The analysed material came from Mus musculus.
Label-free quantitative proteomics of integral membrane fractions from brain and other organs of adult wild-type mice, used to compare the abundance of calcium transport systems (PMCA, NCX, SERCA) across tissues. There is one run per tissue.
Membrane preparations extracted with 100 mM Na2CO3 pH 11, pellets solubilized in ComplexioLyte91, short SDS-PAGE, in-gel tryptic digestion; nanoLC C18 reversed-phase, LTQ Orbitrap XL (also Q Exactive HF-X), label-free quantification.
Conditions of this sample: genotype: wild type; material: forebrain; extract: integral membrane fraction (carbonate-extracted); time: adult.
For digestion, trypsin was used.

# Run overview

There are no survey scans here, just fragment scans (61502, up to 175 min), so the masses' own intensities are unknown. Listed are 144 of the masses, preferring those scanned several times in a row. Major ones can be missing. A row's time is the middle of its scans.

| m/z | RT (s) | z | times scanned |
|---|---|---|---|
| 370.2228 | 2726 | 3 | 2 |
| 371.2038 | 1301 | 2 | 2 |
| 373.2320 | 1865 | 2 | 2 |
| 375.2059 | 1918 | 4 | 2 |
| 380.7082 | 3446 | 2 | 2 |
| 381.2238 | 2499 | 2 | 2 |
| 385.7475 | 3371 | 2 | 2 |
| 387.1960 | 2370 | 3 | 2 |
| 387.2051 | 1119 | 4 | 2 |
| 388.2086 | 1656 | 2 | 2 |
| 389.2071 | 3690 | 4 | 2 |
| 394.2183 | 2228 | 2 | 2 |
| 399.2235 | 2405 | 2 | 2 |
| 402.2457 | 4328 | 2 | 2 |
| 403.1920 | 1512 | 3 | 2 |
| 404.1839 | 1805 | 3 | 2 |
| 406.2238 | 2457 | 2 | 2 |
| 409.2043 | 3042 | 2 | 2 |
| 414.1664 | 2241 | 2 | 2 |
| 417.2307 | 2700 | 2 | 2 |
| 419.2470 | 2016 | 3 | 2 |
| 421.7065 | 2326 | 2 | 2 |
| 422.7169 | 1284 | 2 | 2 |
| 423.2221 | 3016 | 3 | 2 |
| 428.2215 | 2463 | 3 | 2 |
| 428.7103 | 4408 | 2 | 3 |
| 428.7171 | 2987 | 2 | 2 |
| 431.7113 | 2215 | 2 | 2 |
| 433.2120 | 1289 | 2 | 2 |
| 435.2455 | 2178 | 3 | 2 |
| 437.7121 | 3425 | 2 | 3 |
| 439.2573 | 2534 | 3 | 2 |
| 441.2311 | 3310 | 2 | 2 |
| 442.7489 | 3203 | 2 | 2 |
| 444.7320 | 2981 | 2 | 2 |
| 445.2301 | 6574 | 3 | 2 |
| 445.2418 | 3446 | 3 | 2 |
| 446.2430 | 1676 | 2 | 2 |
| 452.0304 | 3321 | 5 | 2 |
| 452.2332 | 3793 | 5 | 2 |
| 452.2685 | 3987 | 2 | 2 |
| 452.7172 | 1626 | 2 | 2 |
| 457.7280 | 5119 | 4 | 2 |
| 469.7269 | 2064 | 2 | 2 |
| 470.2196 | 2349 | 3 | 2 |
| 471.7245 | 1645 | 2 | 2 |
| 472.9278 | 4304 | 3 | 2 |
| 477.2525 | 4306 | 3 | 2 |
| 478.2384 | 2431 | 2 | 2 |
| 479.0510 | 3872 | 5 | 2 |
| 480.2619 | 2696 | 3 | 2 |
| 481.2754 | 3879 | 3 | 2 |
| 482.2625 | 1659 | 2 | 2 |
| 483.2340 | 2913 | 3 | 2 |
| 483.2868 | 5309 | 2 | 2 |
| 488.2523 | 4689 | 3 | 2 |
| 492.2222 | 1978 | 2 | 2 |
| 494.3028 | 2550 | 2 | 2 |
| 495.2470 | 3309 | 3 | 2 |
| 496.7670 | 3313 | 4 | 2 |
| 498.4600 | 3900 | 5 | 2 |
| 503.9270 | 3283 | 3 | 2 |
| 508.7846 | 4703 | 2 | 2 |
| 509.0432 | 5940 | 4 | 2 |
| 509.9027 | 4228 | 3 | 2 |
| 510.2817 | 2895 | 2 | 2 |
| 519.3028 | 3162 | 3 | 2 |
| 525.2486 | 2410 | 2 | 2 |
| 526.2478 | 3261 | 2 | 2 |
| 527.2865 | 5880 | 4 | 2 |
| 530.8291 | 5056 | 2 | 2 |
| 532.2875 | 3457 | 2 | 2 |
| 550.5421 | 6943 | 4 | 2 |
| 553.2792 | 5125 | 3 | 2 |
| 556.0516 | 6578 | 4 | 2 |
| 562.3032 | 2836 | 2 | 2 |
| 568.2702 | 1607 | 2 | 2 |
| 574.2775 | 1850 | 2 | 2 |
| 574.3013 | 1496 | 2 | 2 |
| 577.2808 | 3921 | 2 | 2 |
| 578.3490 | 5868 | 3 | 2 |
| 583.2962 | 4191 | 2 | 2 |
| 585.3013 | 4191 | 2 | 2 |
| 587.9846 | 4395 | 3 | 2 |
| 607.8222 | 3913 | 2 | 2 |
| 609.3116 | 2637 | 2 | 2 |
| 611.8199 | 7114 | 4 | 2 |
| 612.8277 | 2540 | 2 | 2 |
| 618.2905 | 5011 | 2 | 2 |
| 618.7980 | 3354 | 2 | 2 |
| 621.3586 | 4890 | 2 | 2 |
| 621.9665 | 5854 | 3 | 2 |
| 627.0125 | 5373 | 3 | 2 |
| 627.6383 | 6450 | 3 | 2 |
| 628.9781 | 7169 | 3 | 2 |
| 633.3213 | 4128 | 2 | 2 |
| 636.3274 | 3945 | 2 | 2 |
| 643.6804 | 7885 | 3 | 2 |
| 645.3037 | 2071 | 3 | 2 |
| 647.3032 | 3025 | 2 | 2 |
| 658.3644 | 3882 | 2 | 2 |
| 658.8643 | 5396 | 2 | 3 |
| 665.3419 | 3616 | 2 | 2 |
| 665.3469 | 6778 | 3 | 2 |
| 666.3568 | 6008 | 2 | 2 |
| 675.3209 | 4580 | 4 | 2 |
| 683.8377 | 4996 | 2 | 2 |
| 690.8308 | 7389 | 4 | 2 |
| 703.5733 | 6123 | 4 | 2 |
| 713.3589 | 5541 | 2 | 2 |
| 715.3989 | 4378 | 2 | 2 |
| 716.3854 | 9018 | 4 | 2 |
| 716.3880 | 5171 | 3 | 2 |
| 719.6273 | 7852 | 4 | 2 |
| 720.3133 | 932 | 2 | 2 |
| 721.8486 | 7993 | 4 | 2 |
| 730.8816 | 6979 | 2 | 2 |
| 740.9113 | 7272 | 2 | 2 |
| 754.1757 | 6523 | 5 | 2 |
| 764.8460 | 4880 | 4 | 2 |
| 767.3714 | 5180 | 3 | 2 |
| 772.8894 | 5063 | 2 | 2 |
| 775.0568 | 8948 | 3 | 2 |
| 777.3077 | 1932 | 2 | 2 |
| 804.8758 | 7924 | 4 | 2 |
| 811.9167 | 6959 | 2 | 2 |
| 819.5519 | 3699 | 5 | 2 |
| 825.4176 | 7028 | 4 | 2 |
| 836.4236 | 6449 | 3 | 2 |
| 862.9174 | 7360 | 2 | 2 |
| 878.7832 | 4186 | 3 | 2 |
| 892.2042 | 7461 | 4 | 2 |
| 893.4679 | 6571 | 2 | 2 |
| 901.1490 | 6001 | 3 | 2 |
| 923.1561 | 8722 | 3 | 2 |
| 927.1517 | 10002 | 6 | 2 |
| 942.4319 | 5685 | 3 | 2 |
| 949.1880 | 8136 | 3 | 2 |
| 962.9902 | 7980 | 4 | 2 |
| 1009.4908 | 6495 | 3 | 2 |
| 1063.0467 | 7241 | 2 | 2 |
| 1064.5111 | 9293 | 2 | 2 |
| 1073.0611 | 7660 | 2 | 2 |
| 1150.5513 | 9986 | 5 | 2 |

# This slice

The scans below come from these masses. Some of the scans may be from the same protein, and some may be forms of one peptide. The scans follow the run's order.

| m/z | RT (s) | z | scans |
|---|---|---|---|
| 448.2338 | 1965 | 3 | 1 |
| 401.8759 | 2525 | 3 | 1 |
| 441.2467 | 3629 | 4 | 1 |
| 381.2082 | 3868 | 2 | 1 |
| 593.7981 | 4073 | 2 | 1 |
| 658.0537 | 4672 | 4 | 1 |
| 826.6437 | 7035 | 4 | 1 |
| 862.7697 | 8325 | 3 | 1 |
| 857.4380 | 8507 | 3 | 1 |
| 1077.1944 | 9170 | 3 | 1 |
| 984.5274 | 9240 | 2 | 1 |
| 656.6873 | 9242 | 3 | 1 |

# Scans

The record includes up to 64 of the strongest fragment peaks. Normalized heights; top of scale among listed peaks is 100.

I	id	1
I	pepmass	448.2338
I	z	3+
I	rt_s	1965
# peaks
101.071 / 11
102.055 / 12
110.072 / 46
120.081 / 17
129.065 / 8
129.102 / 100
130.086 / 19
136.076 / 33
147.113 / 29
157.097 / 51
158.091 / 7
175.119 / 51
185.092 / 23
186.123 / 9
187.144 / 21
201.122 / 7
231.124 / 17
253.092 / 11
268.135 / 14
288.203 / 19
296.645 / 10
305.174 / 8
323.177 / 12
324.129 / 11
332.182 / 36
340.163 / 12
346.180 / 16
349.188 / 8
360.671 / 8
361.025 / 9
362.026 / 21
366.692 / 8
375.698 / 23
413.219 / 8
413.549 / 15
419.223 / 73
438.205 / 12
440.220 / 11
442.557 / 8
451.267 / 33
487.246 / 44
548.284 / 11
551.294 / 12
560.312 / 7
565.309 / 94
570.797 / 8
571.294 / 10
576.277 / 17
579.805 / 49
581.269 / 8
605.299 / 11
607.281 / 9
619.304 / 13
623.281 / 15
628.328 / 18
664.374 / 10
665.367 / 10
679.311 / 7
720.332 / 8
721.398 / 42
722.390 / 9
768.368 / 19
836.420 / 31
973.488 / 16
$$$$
Peak identities: immonium H at 110.072 | immonium Y at 136.076 | a2+ at 157.097 | y1-NH3+ at 158.091 | y1+ at 175.119 | b2+ at 185.092 | int(GK) at 186.123 | int(HD) at 253.092 | y2+ at 288.203 | b7++ at 340.163 | y11+++ at 419.223 | b9-NH3++ at 438.205 | precursor-NH3+++ at 442.557 | y3+ at 451.267 | y8++ at 487.246 | y4-NH3+ at 548.284 | y9++ at 551.294 | y4+ at 565.309 | y10-H2O++ at 570.797 | y10-NH3++ at 571.294 | b11-NH3++ at 576.277 | y10++ at 579.805 | y11++ at 628.328 | y5+ at 664.374 | b7+ at 679.311 | y6+ at 721.398 | y7+ at 836.420 | y8+ at 973.488
Best candidate: SPGKHDGVNYIR, 0.99
Protein: Junctional adhesion molecule C (Jam3, Q9D8B7)

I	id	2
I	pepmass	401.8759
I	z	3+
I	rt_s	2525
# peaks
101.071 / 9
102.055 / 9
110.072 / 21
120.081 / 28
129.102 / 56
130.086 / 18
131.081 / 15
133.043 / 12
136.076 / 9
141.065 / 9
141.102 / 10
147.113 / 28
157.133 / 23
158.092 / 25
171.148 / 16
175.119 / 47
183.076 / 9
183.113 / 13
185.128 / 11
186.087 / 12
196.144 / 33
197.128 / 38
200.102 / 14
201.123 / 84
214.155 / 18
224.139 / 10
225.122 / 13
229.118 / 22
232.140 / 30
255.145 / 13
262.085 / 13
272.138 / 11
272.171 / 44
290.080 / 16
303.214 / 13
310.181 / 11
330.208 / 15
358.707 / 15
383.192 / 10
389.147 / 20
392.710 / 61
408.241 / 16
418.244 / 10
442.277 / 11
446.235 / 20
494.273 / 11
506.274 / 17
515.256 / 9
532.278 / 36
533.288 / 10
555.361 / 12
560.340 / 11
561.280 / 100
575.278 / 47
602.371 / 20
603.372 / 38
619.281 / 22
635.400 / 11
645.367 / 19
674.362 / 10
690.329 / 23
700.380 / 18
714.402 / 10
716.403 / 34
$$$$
Peak identities: immonium E at 102.055 | y1-H2O+ at 129.102 | y1-NH3+ at 130.086 | a1+ at 133.043 | y1+ at 147.113 | a2+ at 262.085 | b2+ at 290.080 | y2+ at 303.214 | y6++ at 358.707 | b3+ at 389.147 | y7++ at 408.241 | y3+ at 418.244 | y4-NH3+ at 515.256 | y4+ at 532.278 | y5+ at 645.367 | y6+ at 716.403
Best candidate: C[+57.0215]EVVALNDRK, 0.99
Protein: Junctional adhesion molecule C (Jam3, Q9D8B7)

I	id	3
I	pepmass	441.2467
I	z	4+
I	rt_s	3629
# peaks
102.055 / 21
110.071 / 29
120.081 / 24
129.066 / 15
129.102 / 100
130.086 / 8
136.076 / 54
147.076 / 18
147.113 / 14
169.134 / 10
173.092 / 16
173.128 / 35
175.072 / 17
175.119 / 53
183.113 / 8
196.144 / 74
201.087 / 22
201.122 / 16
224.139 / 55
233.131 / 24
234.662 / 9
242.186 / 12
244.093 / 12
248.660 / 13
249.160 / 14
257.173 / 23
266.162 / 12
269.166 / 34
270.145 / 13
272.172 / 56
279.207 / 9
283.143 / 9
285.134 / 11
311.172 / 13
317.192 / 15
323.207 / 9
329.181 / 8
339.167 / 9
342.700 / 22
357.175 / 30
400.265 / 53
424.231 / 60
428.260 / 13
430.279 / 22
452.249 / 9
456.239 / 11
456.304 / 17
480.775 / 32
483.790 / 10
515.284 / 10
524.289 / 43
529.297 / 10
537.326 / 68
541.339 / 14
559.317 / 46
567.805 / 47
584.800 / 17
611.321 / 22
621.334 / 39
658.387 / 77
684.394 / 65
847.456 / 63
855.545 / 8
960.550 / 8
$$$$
Peak identities: immonium E at 102.055 | immonium H at 110.071 | immonium F at 120.081 | immonium Y at 136.076 | int(SS-CO) at 147.076 | int(AE-CO) at 173.092 | int(SI-CO) at 173.128 | int(SS) at 175.072 | y1+ at 175.119 | int(SI-H2O) at 183.113 | int(AE) at 201.087 | int(SI) at 201.122 | b2+ at 242.186 | int(HK) at 266.162 | y4++ at 269.166 | y2+ at 272.172 | int(FH) at 285.134 | int(KAE-H2O) at 311.172 | int(KAE) at 329.181 | y5++ at 342.700 | y3+ at 400.265 | y6++ at 424.231 | y7++ at 480.775 | y8-H2O++ at 515.284 | y8++ at 524.289 | y4+ at 537.326 | b5+ at 541.339 | y9++ at 567.805 | y10++ at 611.321 | y5+ at 684.394 | y6+ at 847.456 | y7+ at 960.550
Best candidate: LKAEVSSSIYFHKPR, 0.99
Protein: G-protein coupled receptor 37-like 1 (Gpr37l1, Q99JG2)

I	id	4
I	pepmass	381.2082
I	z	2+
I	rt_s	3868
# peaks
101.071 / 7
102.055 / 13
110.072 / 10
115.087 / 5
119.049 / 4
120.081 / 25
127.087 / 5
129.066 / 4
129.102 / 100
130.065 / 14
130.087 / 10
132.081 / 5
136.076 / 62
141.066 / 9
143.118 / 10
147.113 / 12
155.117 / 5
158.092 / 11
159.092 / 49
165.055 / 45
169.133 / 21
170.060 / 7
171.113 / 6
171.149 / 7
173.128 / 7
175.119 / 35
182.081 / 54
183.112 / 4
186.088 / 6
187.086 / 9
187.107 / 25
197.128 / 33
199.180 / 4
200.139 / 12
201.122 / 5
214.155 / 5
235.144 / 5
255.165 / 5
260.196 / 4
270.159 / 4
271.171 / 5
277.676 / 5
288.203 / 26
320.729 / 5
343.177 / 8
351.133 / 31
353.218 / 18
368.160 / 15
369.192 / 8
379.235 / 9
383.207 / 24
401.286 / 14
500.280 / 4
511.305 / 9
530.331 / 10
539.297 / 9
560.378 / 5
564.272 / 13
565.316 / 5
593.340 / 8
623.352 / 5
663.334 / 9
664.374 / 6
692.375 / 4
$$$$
Peak identities: no ion series assigned
Best candidate: no reliable match

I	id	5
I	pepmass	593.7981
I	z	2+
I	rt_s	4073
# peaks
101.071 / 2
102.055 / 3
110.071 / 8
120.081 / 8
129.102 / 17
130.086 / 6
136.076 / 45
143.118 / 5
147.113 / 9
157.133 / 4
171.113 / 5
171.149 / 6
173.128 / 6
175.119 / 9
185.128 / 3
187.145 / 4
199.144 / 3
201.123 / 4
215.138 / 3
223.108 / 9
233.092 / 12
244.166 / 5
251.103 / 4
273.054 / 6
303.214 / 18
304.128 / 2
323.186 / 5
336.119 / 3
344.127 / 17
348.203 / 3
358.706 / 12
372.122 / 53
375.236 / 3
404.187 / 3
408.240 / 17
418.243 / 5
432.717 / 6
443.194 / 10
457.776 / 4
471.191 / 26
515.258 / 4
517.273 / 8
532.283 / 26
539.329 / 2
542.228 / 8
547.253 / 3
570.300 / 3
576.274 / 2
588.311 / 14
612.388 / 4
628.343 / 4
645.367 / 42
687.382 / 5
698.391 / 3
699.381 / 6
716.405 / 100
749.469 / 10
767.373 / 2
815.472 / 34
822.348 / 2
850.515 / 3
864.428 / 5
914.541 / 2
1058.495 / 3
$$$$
Compared with scan 2, this peptide measures about 17.02 Da lighter. The peaks in common include that scan's y1+, y2+, y3+, y4+, y5+, y6+, y6++ and y7++. Shifted by that mass: that scan's b2+ to 273.054, b3+ to 372.122.
Peak identities: immonium E at 102.055 | y1-H2O+ at 129.102 | y1-NH3+ at 130.086 | int(VA-CO) at 143.118 | y1+ at 147.113 | int(AL-CO) at 157.133 | int(VA) at 171.113 | int(VV-CO) at 171.149 | int(AL) at 185.128 | int(VV) at 199.144 | b2+ at 273.054 | y2+ at 303.214 | y5++ at 323.186 | a3+ at 344.127 | y6++ at 358.706 | b3+ at 372.122 | y7++ at 408.240 | y3+ at 418.243 | a4+ at 443.194 | y8++ at 457.776 | b4+ at 471.191 | y4-NH3+ at 515.258 | y4+ at 532.283 | b5+ at 542.228 | y5-NH3+ at 628.343 | y5+ at 645.367 | y6-H2O+ at 698.391 | y6-NH3+ at 699.381 | y6+ at 716.405 | y7+ at 815.472 | y8+ at 914.541
Best candidate: C[+39.9949]EVVALNDRK, 0.75
Protein: Junctional adhesion molecule C (Jam3, Q9D8B7), if the peptide is right

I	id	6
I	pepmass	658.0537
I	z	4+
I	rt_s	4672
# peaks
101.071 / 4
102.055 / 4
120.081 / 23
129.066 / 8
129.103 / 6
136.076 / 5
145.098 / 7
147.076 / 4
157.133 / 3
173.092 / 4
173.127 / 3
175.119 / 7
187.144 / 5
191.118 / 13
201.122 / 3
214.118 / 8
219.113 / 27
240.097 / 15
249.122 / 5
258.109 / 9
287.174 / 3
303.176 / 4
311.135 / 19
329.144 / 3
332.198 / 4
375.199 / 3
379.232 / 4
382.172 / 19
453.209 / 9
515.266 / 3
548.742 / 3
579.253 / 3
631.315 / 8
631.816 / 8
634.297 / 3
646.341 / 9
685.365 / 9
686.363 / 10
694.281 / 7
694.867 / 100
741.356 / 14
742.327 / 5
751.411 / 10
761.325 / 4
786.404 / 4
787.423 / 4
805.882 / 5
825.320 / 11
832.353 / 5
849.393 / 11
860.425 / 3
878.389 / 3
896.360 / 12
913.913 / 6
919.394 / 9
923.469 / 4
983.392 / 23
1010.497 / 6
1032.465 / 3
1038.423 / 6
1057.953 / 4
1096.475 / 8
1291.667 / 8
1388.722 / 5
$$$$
Peak identities: immonium Q at 101.071 | immonium E at 102.055 | immonium Y at 136.076 | a2+ at 145.098 | b2+ at 173.092 | y1+ at 175.119 | y9++ at 631.315 | y9++ M+1 at 631.816 | y11++ at 741.356 | y12++ at 805.882 | y13++ at 849.393 | y14++ at 913.913 | y16++ at 1057.953
Best candidate: TATLQC[+57.0215]QESEGYPRPHYSWYR, 0.90
Protein: Junctional adhesion molecule C (Jam3, Q9D8B7)
Probably mixed in: FALSAM[+15.9949]DMEQR (2+), giving b2+ at 219.113 | y2+ at 303.176 | b3+ at 332.198 | y6+ at 825.320 | y7+ at 896.360 | y8+ at 983.392 | y9+ at 1096.475

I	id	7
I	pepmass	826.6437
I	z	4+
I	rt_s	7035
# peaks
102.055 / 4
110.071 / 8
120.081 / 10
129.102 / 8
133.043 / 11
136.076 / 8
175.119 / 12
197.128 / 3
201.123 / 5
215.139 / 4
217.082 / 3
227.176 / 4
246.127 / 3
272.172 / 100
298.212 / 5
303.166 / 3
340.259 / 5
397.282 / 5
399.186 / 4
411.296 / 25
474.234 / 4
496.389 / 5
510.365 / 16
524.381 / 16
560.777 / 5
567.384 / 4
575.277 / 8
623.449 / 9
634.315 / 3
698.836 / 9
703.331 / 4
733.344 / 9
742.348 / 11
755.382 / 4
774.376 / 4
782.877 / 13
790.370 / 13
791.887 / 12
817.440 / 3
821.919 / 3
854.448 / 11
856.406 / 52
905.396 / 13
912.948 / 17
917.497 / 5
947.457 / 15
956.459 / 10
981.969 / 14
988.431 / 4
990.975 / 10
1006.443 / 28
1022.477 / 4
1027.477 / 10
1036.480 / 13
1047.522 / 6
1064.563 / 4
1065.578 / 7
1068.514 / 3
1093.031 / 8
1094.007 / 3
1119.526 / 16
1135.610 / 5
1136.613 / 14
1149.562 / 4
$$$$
Peak identities: immonium E at 102.055 | immonium H at 110.071 | immonium F at 120.081 | immonium C(cam) at 133.043 | y1+ at 175.119 | int(PV) at 197.128 | int(LS) at 201.123 | int(IT) at 215.139 | int(ES) at 217.082 | int(II) at 227.176 | y2+ at 272.172 | y4+ at 474.234 | b10++ at 560.777 | y5+ at 575.277 | b11++ at 634.315 | b12++ at 698.836 | y6+ at 703.331 | b13-H2O++ at 733.344 | b13++ at 742.348 | b7+ at 755.382 | b14-H2O++ at 782.877 | y7+ at 790.370 | b14++ at 791.887 | b8+ at 854.448 | b15++ at 856.406 | y8+ at 905.396 | b16++ at 912.948 | b17-H2O++ at 947.457 | b17++ at 956.459 | y9-H2O+ at 988.431 | y9+ at 1006.443 | b18-H2O++ at 1027.477 | b18++ at 1036.480 | b19++ at 1093.031 | y10+ at 1119.526 | b20++ at 1149.562
Best candidate: SSNRNPVVHEFESVELSC[+57.0215]IITDSQTSDPR, 0.99
Protein: Junctional adhesion molecule C (Jam3, Q9D8B7)

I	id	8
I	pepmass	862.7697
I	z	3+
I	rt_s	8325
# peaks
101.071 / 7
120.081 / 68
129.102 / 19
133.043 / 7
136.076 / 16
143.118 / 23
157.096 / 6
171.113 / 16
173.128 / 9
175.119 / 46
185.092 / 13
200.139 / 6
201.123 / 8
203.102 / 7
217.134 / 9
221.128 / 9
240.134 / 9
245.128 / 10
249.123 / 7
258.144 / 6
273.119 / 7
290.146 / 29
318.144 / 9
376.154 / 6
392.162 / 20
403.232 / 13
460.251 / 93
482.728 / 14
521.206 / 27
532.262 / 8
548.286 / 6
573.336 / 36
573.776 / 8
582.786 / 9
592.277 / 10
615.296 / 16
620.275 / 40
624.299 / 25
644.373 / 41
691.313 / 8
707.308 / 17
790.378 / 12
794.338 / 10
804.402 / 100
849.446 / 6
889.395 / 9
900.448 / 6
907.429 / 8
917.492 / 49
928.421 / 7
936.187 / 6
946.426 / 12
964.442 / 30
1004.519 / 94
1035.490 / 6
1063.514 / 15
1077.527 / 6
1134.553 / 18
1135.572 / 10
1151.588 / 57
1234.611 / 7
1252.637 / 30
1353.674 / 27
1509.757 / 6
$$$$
Peak identities: immonium F at 120.081 | int(GV-CO) at 129.102 | immonium C(cam) at 133.043 | a2+ at 143.118 | int(GV) at 157.096 | b2+ at 171.113 | int(SL-CO) at 173.128 | y1+ at 175.119 | int(TT-H2O) at 185.092 | int(SL) at 201.123 | int(TT) at 203.102 | int(PF-CO) at 217.134 | int(TF-CO) at 221.128 | int(SLG-H2O) at 240.134 | int(PF) at 245.128 | int(TF) at 249.123 | int(SLG) at 258.144 | y2-NH3+ at 273.119 | y2+ at 290.146 | int(M[+15.9949]EV) at 376.154 | int(PFM[+15.9949]) at 392.162 | y3+ at 403.232 | y4+ at 460.251 | int(PFM[+15.9949]E) at 521.206 | y5+ at 573.336 | int(PFM[+15.9949]EV) at 620.275 | y6+ at 644.373 | b6+ at 691.313 | int(PFM[+15.9949]EVS) at 707.308 | b7+ at 790.378 | y7+ at 804.402 | b9-CH4SO+ at 900.448 | y8+ at 917.492 | b9-H2O+ at 946.426 | b9+ at 964.442 | y9+ at 1004.519 | b10+ at 1077.527 | b11+ at 1134.553 | y10+ at 1151.588 | y11+ at 1252.637 | y12+ at 1353.674
Best candidate: AVPFM[+15.9949]EVSSLGVTTFSLC[+57.0215]ALGIDR, 0.99
Protein: G-protein coupled receptor 37-like 1 (Gpr37l1, Q99JG2)

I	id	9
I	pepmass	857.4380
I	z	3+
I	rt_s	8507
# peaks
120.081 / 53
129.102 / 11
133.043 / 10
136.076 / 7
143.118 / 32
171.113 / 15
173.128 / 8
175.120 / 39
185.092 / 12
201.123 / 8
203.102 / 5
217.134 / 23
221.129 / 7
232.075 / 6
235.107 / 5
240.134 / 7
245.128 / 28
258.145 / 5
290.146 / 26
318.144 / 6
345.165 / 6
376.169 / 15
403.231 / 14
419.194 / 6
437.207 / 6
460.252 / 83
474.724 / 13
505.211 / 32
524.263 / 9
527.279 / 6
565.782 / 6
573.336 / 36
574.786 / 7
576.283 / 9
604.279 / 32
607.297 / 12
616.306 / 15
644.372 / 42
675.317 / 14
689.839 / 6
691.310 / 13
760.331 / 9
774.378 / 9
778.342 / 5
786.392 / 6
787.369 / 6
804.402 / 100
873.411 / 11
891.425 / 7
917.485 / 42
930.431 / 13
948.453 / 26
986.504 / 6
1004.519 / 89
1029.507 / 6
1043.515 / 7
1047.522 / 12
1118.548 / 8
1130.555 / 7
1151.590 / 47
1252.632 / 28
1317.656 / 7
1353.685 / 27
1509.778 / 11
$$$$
Against scan 8, the neutral mass is about 16.00 Da lighter. Recurring here: that scan's y5+, y6+, y7+, y8+, y9+, y10+, y11+ and y12+. Moved by the same mass: that scan's b6+ to 675.317, b7+ to 774.378, b9+ to 948.453, b11+ to 1118.548.
Peak identities: immonium F at 120.081 | immonium C(cam) at 133.043 | a2+ at 143.118 | b2+ at 171.113 | int(SL-CO) at 173.128 | y1+ at 175.120 | int(TT-H2O) at 185.092 | int(SL) at 201.123 | int(TT) at 203.102 | int(PF-CO) at 217.134 | int(C[+57.0215]A) at 232.075 | int(FS) at 235.107 | int(SLG-H2O) at 240.134 | int(PF) at 245.128 | int(SLG) at 258.145 | y2+ at 290.146 | int(PFM) at 376.169 | y3+ at 403.231 | y4+ at 460.252 | int(PFME) at 505.211 | y5+ at 573.336 | int(PFMEV) at 604.279 | y6+ at 644.372 | b6+ at 675.317 | int(PFMEVS) at 691.310 | b7+ at 774.378 | y7-H2O+ at 786.392 | y7-NH3+ at 787.369 | y7+ at 804.402 | y8+ at 917.485 | b9-H2O+ at 930.431 | b9+ at 948.453 | y9-H2O+ at 986.504 | y9+ at 1004.519 | b10-H2O+ at 1043.515 | b11+ at 1118.548 | y10+ at 1151.590 | y11+ at 1252.632 | y12+ at 1353.685 | y14+ at 1509.778
Best candidate: AVPFMEVSSLGVTTFSLC[+57.0215]ALGIDR, 0.99
Protein: G-protein coupled receptor 37-like 1 (Gpr37l1, Q99JG2)

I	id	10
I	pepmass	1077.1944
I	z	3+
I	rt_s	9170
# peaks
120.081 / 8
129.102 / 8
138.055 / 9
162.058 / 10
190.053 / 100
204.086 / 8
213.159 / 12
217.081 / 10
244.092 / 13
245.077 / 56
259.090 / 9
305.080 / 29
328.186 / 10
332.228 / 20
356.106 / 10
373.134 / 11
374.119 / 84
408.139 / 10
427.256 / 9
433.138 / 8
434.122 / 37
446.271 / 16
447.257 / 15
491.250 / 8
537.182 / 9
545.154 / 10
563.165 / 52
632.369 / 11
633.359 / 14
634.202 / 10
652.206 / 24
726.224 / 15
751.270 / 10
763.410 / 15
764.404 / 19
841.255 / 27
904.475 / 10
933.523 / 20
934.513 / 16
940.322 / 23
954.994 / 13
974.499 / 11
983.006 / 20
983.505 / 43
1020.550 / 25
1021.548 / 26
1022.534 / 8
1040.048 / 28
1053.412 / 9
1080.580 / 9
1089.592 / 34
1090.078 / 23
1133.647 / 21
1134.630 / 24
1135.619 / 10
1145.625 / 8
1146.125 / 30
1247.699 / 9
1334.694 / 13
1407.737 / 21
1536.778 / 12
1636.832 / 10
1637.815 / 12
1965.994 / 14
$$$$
Peak identities: y1-H2O+ at 129.102 | a1+ at 162.058 | b1+ at 190.053 | int(VI) at 213.159 | int(DE-CO) at 217.081 | int(DE) at 245.077 | int(EE) at 259.090 | b2+ at 305.080 | int(DVI) at 328.186 | y3+ at 332.228 | int(DEE-H2O) at 356.106 | int(DEE) at 374.119 | int(EYD) at 408.139 | int(DVIV) at 427.256 | b3+ at 434.122 | y4+ at 446.271 | int(YDVI) at 491.250 | int(DEEY) at 537.182 | b4-H2O+ at 545.154 | b4+ at 563.165 | y6+ at 632.369 | b5+ at 726.224 | y7+ at 763.410 | b6+ at 841.255 | y9+ at 933.523 | b7+ at 940.322 | y19-NH3++ at 974.499 | y19++ at 983.006 | y19++ M+1 at 983.505 | y10+ at 1020.550 | y10+ M+1 at 1021.548 | b8+ at 1053.412 | y21-NH3++ at 1080.580 | y22++ at 1145.625 | y15+ at 1636.832
Best candidate: [+42.0106]-M[+15.9949]DEEYDVIVLGTGLTEC[+57.0215]ILSGIMSVNGKK, 0.99
Protein: Rab GDP dissociation inhibitor alpha (Gdi1, P50396)

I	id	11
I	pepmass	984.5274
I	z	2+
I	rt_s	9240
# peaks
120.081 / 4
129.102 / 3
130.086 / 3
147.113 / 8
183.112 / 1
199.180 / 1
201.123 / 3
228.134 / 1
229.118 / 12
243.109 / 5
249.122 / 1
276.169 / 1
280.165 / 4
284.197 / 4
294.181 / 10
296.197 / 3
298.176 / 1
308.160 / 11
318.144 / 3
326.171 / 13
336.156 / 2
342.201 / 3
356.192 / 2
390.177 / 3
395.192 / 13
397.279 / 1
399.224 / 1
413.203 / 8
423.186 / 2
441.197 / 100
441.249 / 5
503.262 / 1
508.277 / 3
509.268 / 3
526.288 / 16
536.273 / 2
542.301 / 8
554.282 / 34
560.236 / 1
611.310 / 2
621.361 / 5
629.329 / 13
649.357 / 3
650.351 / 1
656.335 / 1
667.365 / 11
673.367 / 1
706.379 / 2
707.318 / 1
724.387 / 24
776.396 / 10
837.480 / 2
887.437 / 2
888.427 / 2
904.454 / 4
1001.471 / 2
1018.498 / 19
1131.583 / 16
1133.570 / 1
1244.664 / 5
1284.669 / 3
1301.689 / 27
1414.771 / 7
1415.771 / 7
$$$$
Peak identities: immonium F at 120.081 | y1-H2O+ at 129.102 | y1-NH3+ at 130.086 | y1+ at 147.113 | int(LD-CO) at 201.123 | int(IN) at 228.134 | int(LD) at 229.118 | int(NQ) at 243.109 | int(TF) at 249.122 | y2-H2O+ at 276.169 | int(LLG) at 284.197 | y2+ at 294.181 | a3+ at 298.176 | b3-H2O+ at 308.160 | int(FST-H2O) at 318.144 | b3+ at 326.171 | int(FST) at 336.156 | int(LDL) at 342.201 | int(INQ) at 356.192 | int(NQF) at 390.177 | int(LLGL) at 397.279 | int(DLLG) at 399.224 | a4+ at 413.203 | b4-H2O+ at 423.186 | b4+ at 441.197 | y3+ at 441.249 | int(INQF) at 503.262 | a5+ at 526.288 | b5-H2O+ at 536.273 | y4+ at 542.301 | b5+ at 554.282 | y5+ at 629.329 | b6-H2O+ at 649.357 | b6+ at 667.365 | b7-H2O+ at 706.379 | b7+ at 724.387 | y6+ at 776.396 | y7-NH3+ at 887.437 | y7+ at 904.454 | y8-NH3+ at 1001.471 | y8+ at 1018.498 | y9+ at 1131.583 | y10+ at 1244.664 | y11-NH3+ at 1284.669 | y11+ at 1301.689 | y12+ at 1414.771 | y12+ M+1 at 1415.771
Best candidate: [-17.0265]-QTLDLLGLINQFSTFFK, 0.99
Protein: G-protein coupled receptor 37-like 1 (Gpr37l1, Q99JG2)

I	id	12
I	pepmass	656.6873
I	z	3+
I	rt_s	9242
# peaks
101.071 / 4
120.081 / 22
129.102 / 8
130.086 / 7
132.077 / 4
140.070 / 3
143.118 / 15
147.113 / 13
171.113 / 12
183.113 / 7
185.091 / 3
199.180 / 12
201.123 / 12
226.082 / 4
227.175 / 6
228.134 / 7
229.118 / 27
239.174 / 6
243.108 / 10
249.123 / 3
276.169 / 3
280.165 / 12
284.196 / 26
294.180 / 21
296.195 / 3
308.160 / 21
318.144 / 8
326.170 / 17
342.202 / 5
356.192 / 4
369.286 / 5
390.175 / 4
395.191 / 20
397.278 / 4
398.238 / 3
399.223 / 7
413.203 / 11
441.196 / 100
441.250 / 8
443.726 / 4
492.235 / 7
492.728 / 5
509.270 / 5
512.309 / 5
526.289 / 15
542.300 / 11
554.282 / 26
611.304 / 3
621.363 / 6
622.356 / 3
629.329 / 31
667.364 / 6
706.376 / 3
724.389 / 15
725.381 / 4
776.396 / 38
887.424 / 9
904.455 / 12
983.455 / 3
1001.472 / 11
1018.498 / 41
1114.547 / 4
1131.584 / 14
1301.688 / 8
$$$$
The same neutral mass as scan 11, at another charge and at about the same time. The peaks in common include that scan's y3+, y4+, y5+, y6+, y7+, y8+, y9+ and y11+.
Peak identities: immonium Q at 101.071 | immonium F at 120.081 | y1-H2O+ at 129.102 | y1-NH3+ at 130.086 | int(LG-CO) at 143.118 | y1+ at 147.113 | int(LG) at 171.113 | a2+ at 185.091 | int(LL-CO) at 199.180 | int(LD-CO) at 201.123 | int(LL) at 227.175 | int(IN) at 228.134 | int(LD) at 229.118 | int(NQ) at 243.108 | int(TF) at 249.123 | y2-H2O+ at 276.169 | int(LLG) at 284.196 | y2+ at 294.180 | b3-H2O+ at 308.160 | b3+ at 326.170 | int(LDL) at 342.202 | int(INQ) at 356.192 | int(NQF) at 390.175 | int(LLGL) at 397.278 | int(GLIN) at 398.238 | int(DLLG) at 399.223 | a4+ at 413.203 | b4+ at 441.196 | y3+ at 441.250 | y7-H2O++ at 443.726 | a5+ at 526.289 | y4+ at 542.300 | b5+ at 554.282 | y5+ at 629.329 | b6+ at 667.364 | b7-H2O+ at 706.376 | b7+ at 724.389 | y6+ at 776.396 | y7-NH3+ at 887.424 | y7+ at 904.455 | y8-NH3+ at 1001.472 | y8+ at 1018.498 | y9-NH3+ at 1114.547 | y9+ at 1131.584 | y11+ at 1301.688
Best candidate: [-17.0265]-QTLDLLGLINQFSTFFK, 0.99
Protein: G-protein coupled receptor 37-like 1 (Gpr37l1, Q99JG2)

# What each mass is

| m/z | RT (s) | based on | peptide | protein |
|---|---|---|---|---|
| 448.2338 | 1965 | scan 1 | SPGKHDGVNYIR | Jam3 |
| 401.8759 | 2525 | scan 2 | C[+57.0215]EVVALNDRK | Jam3 |
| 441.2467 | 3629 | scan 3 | LKAEVSSSIYFHKPR | Gpr37l1 |
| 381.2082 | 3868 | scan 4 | unassigned | - |
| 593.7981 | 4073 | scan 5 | C[+39.9949]EVVALNDRK (uncertain) | Jam3, if the peptide is right |
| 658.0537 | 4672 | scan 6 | TATLQC[+57.0215]QESEGYPRPHYSWYR | Jam3 |
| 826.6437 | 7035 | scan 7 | SSNRNPVVHEFESVELSC[+57.0215]IITDSQTSDPR | Jam3 |
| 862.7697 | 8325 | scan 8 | AVPFM[+15.9949]EVSSLGVTTFSLC[+57.0215]ALGIDR | Gpr37l1 |
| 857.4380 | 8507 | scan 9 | AVPFMEVSSLGVTTFSLC[+57.0215]ALGIDR | Gpr37l1 |
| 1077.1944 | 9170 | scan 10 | [+42.0106]-M[+15.9949]DEEYDVIVLGTGLTEC[+57.0215]ILSGIMSVNGKK | Gdi1 |
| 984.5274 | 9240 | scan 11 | [-17.0265]-QTLDLLGLINQFSTFFK | Gpr37l1 |
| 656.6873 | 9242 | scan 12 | [-17.0265]-QTLDLLGLINQFSTFFK | Gpr37l1 |

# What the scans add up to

- Scans 1, 2, 6 and 7: 4 peptides of Junctional adhesion molecule C (Jam3, Q9D8B7). These scans cover residues 36-64, 115-124, 155-175 and 284-295 of its 310 residues. Scan 5 may belong here too.
- Scans 3, 8, 9, 11 and 12: 3 peptides of G-protein coupled receptor 37-like 1 (Gpr37l1, Q99JG2). These scans cover residues 205-228, 392-408 and 455-469 of its 481 residues.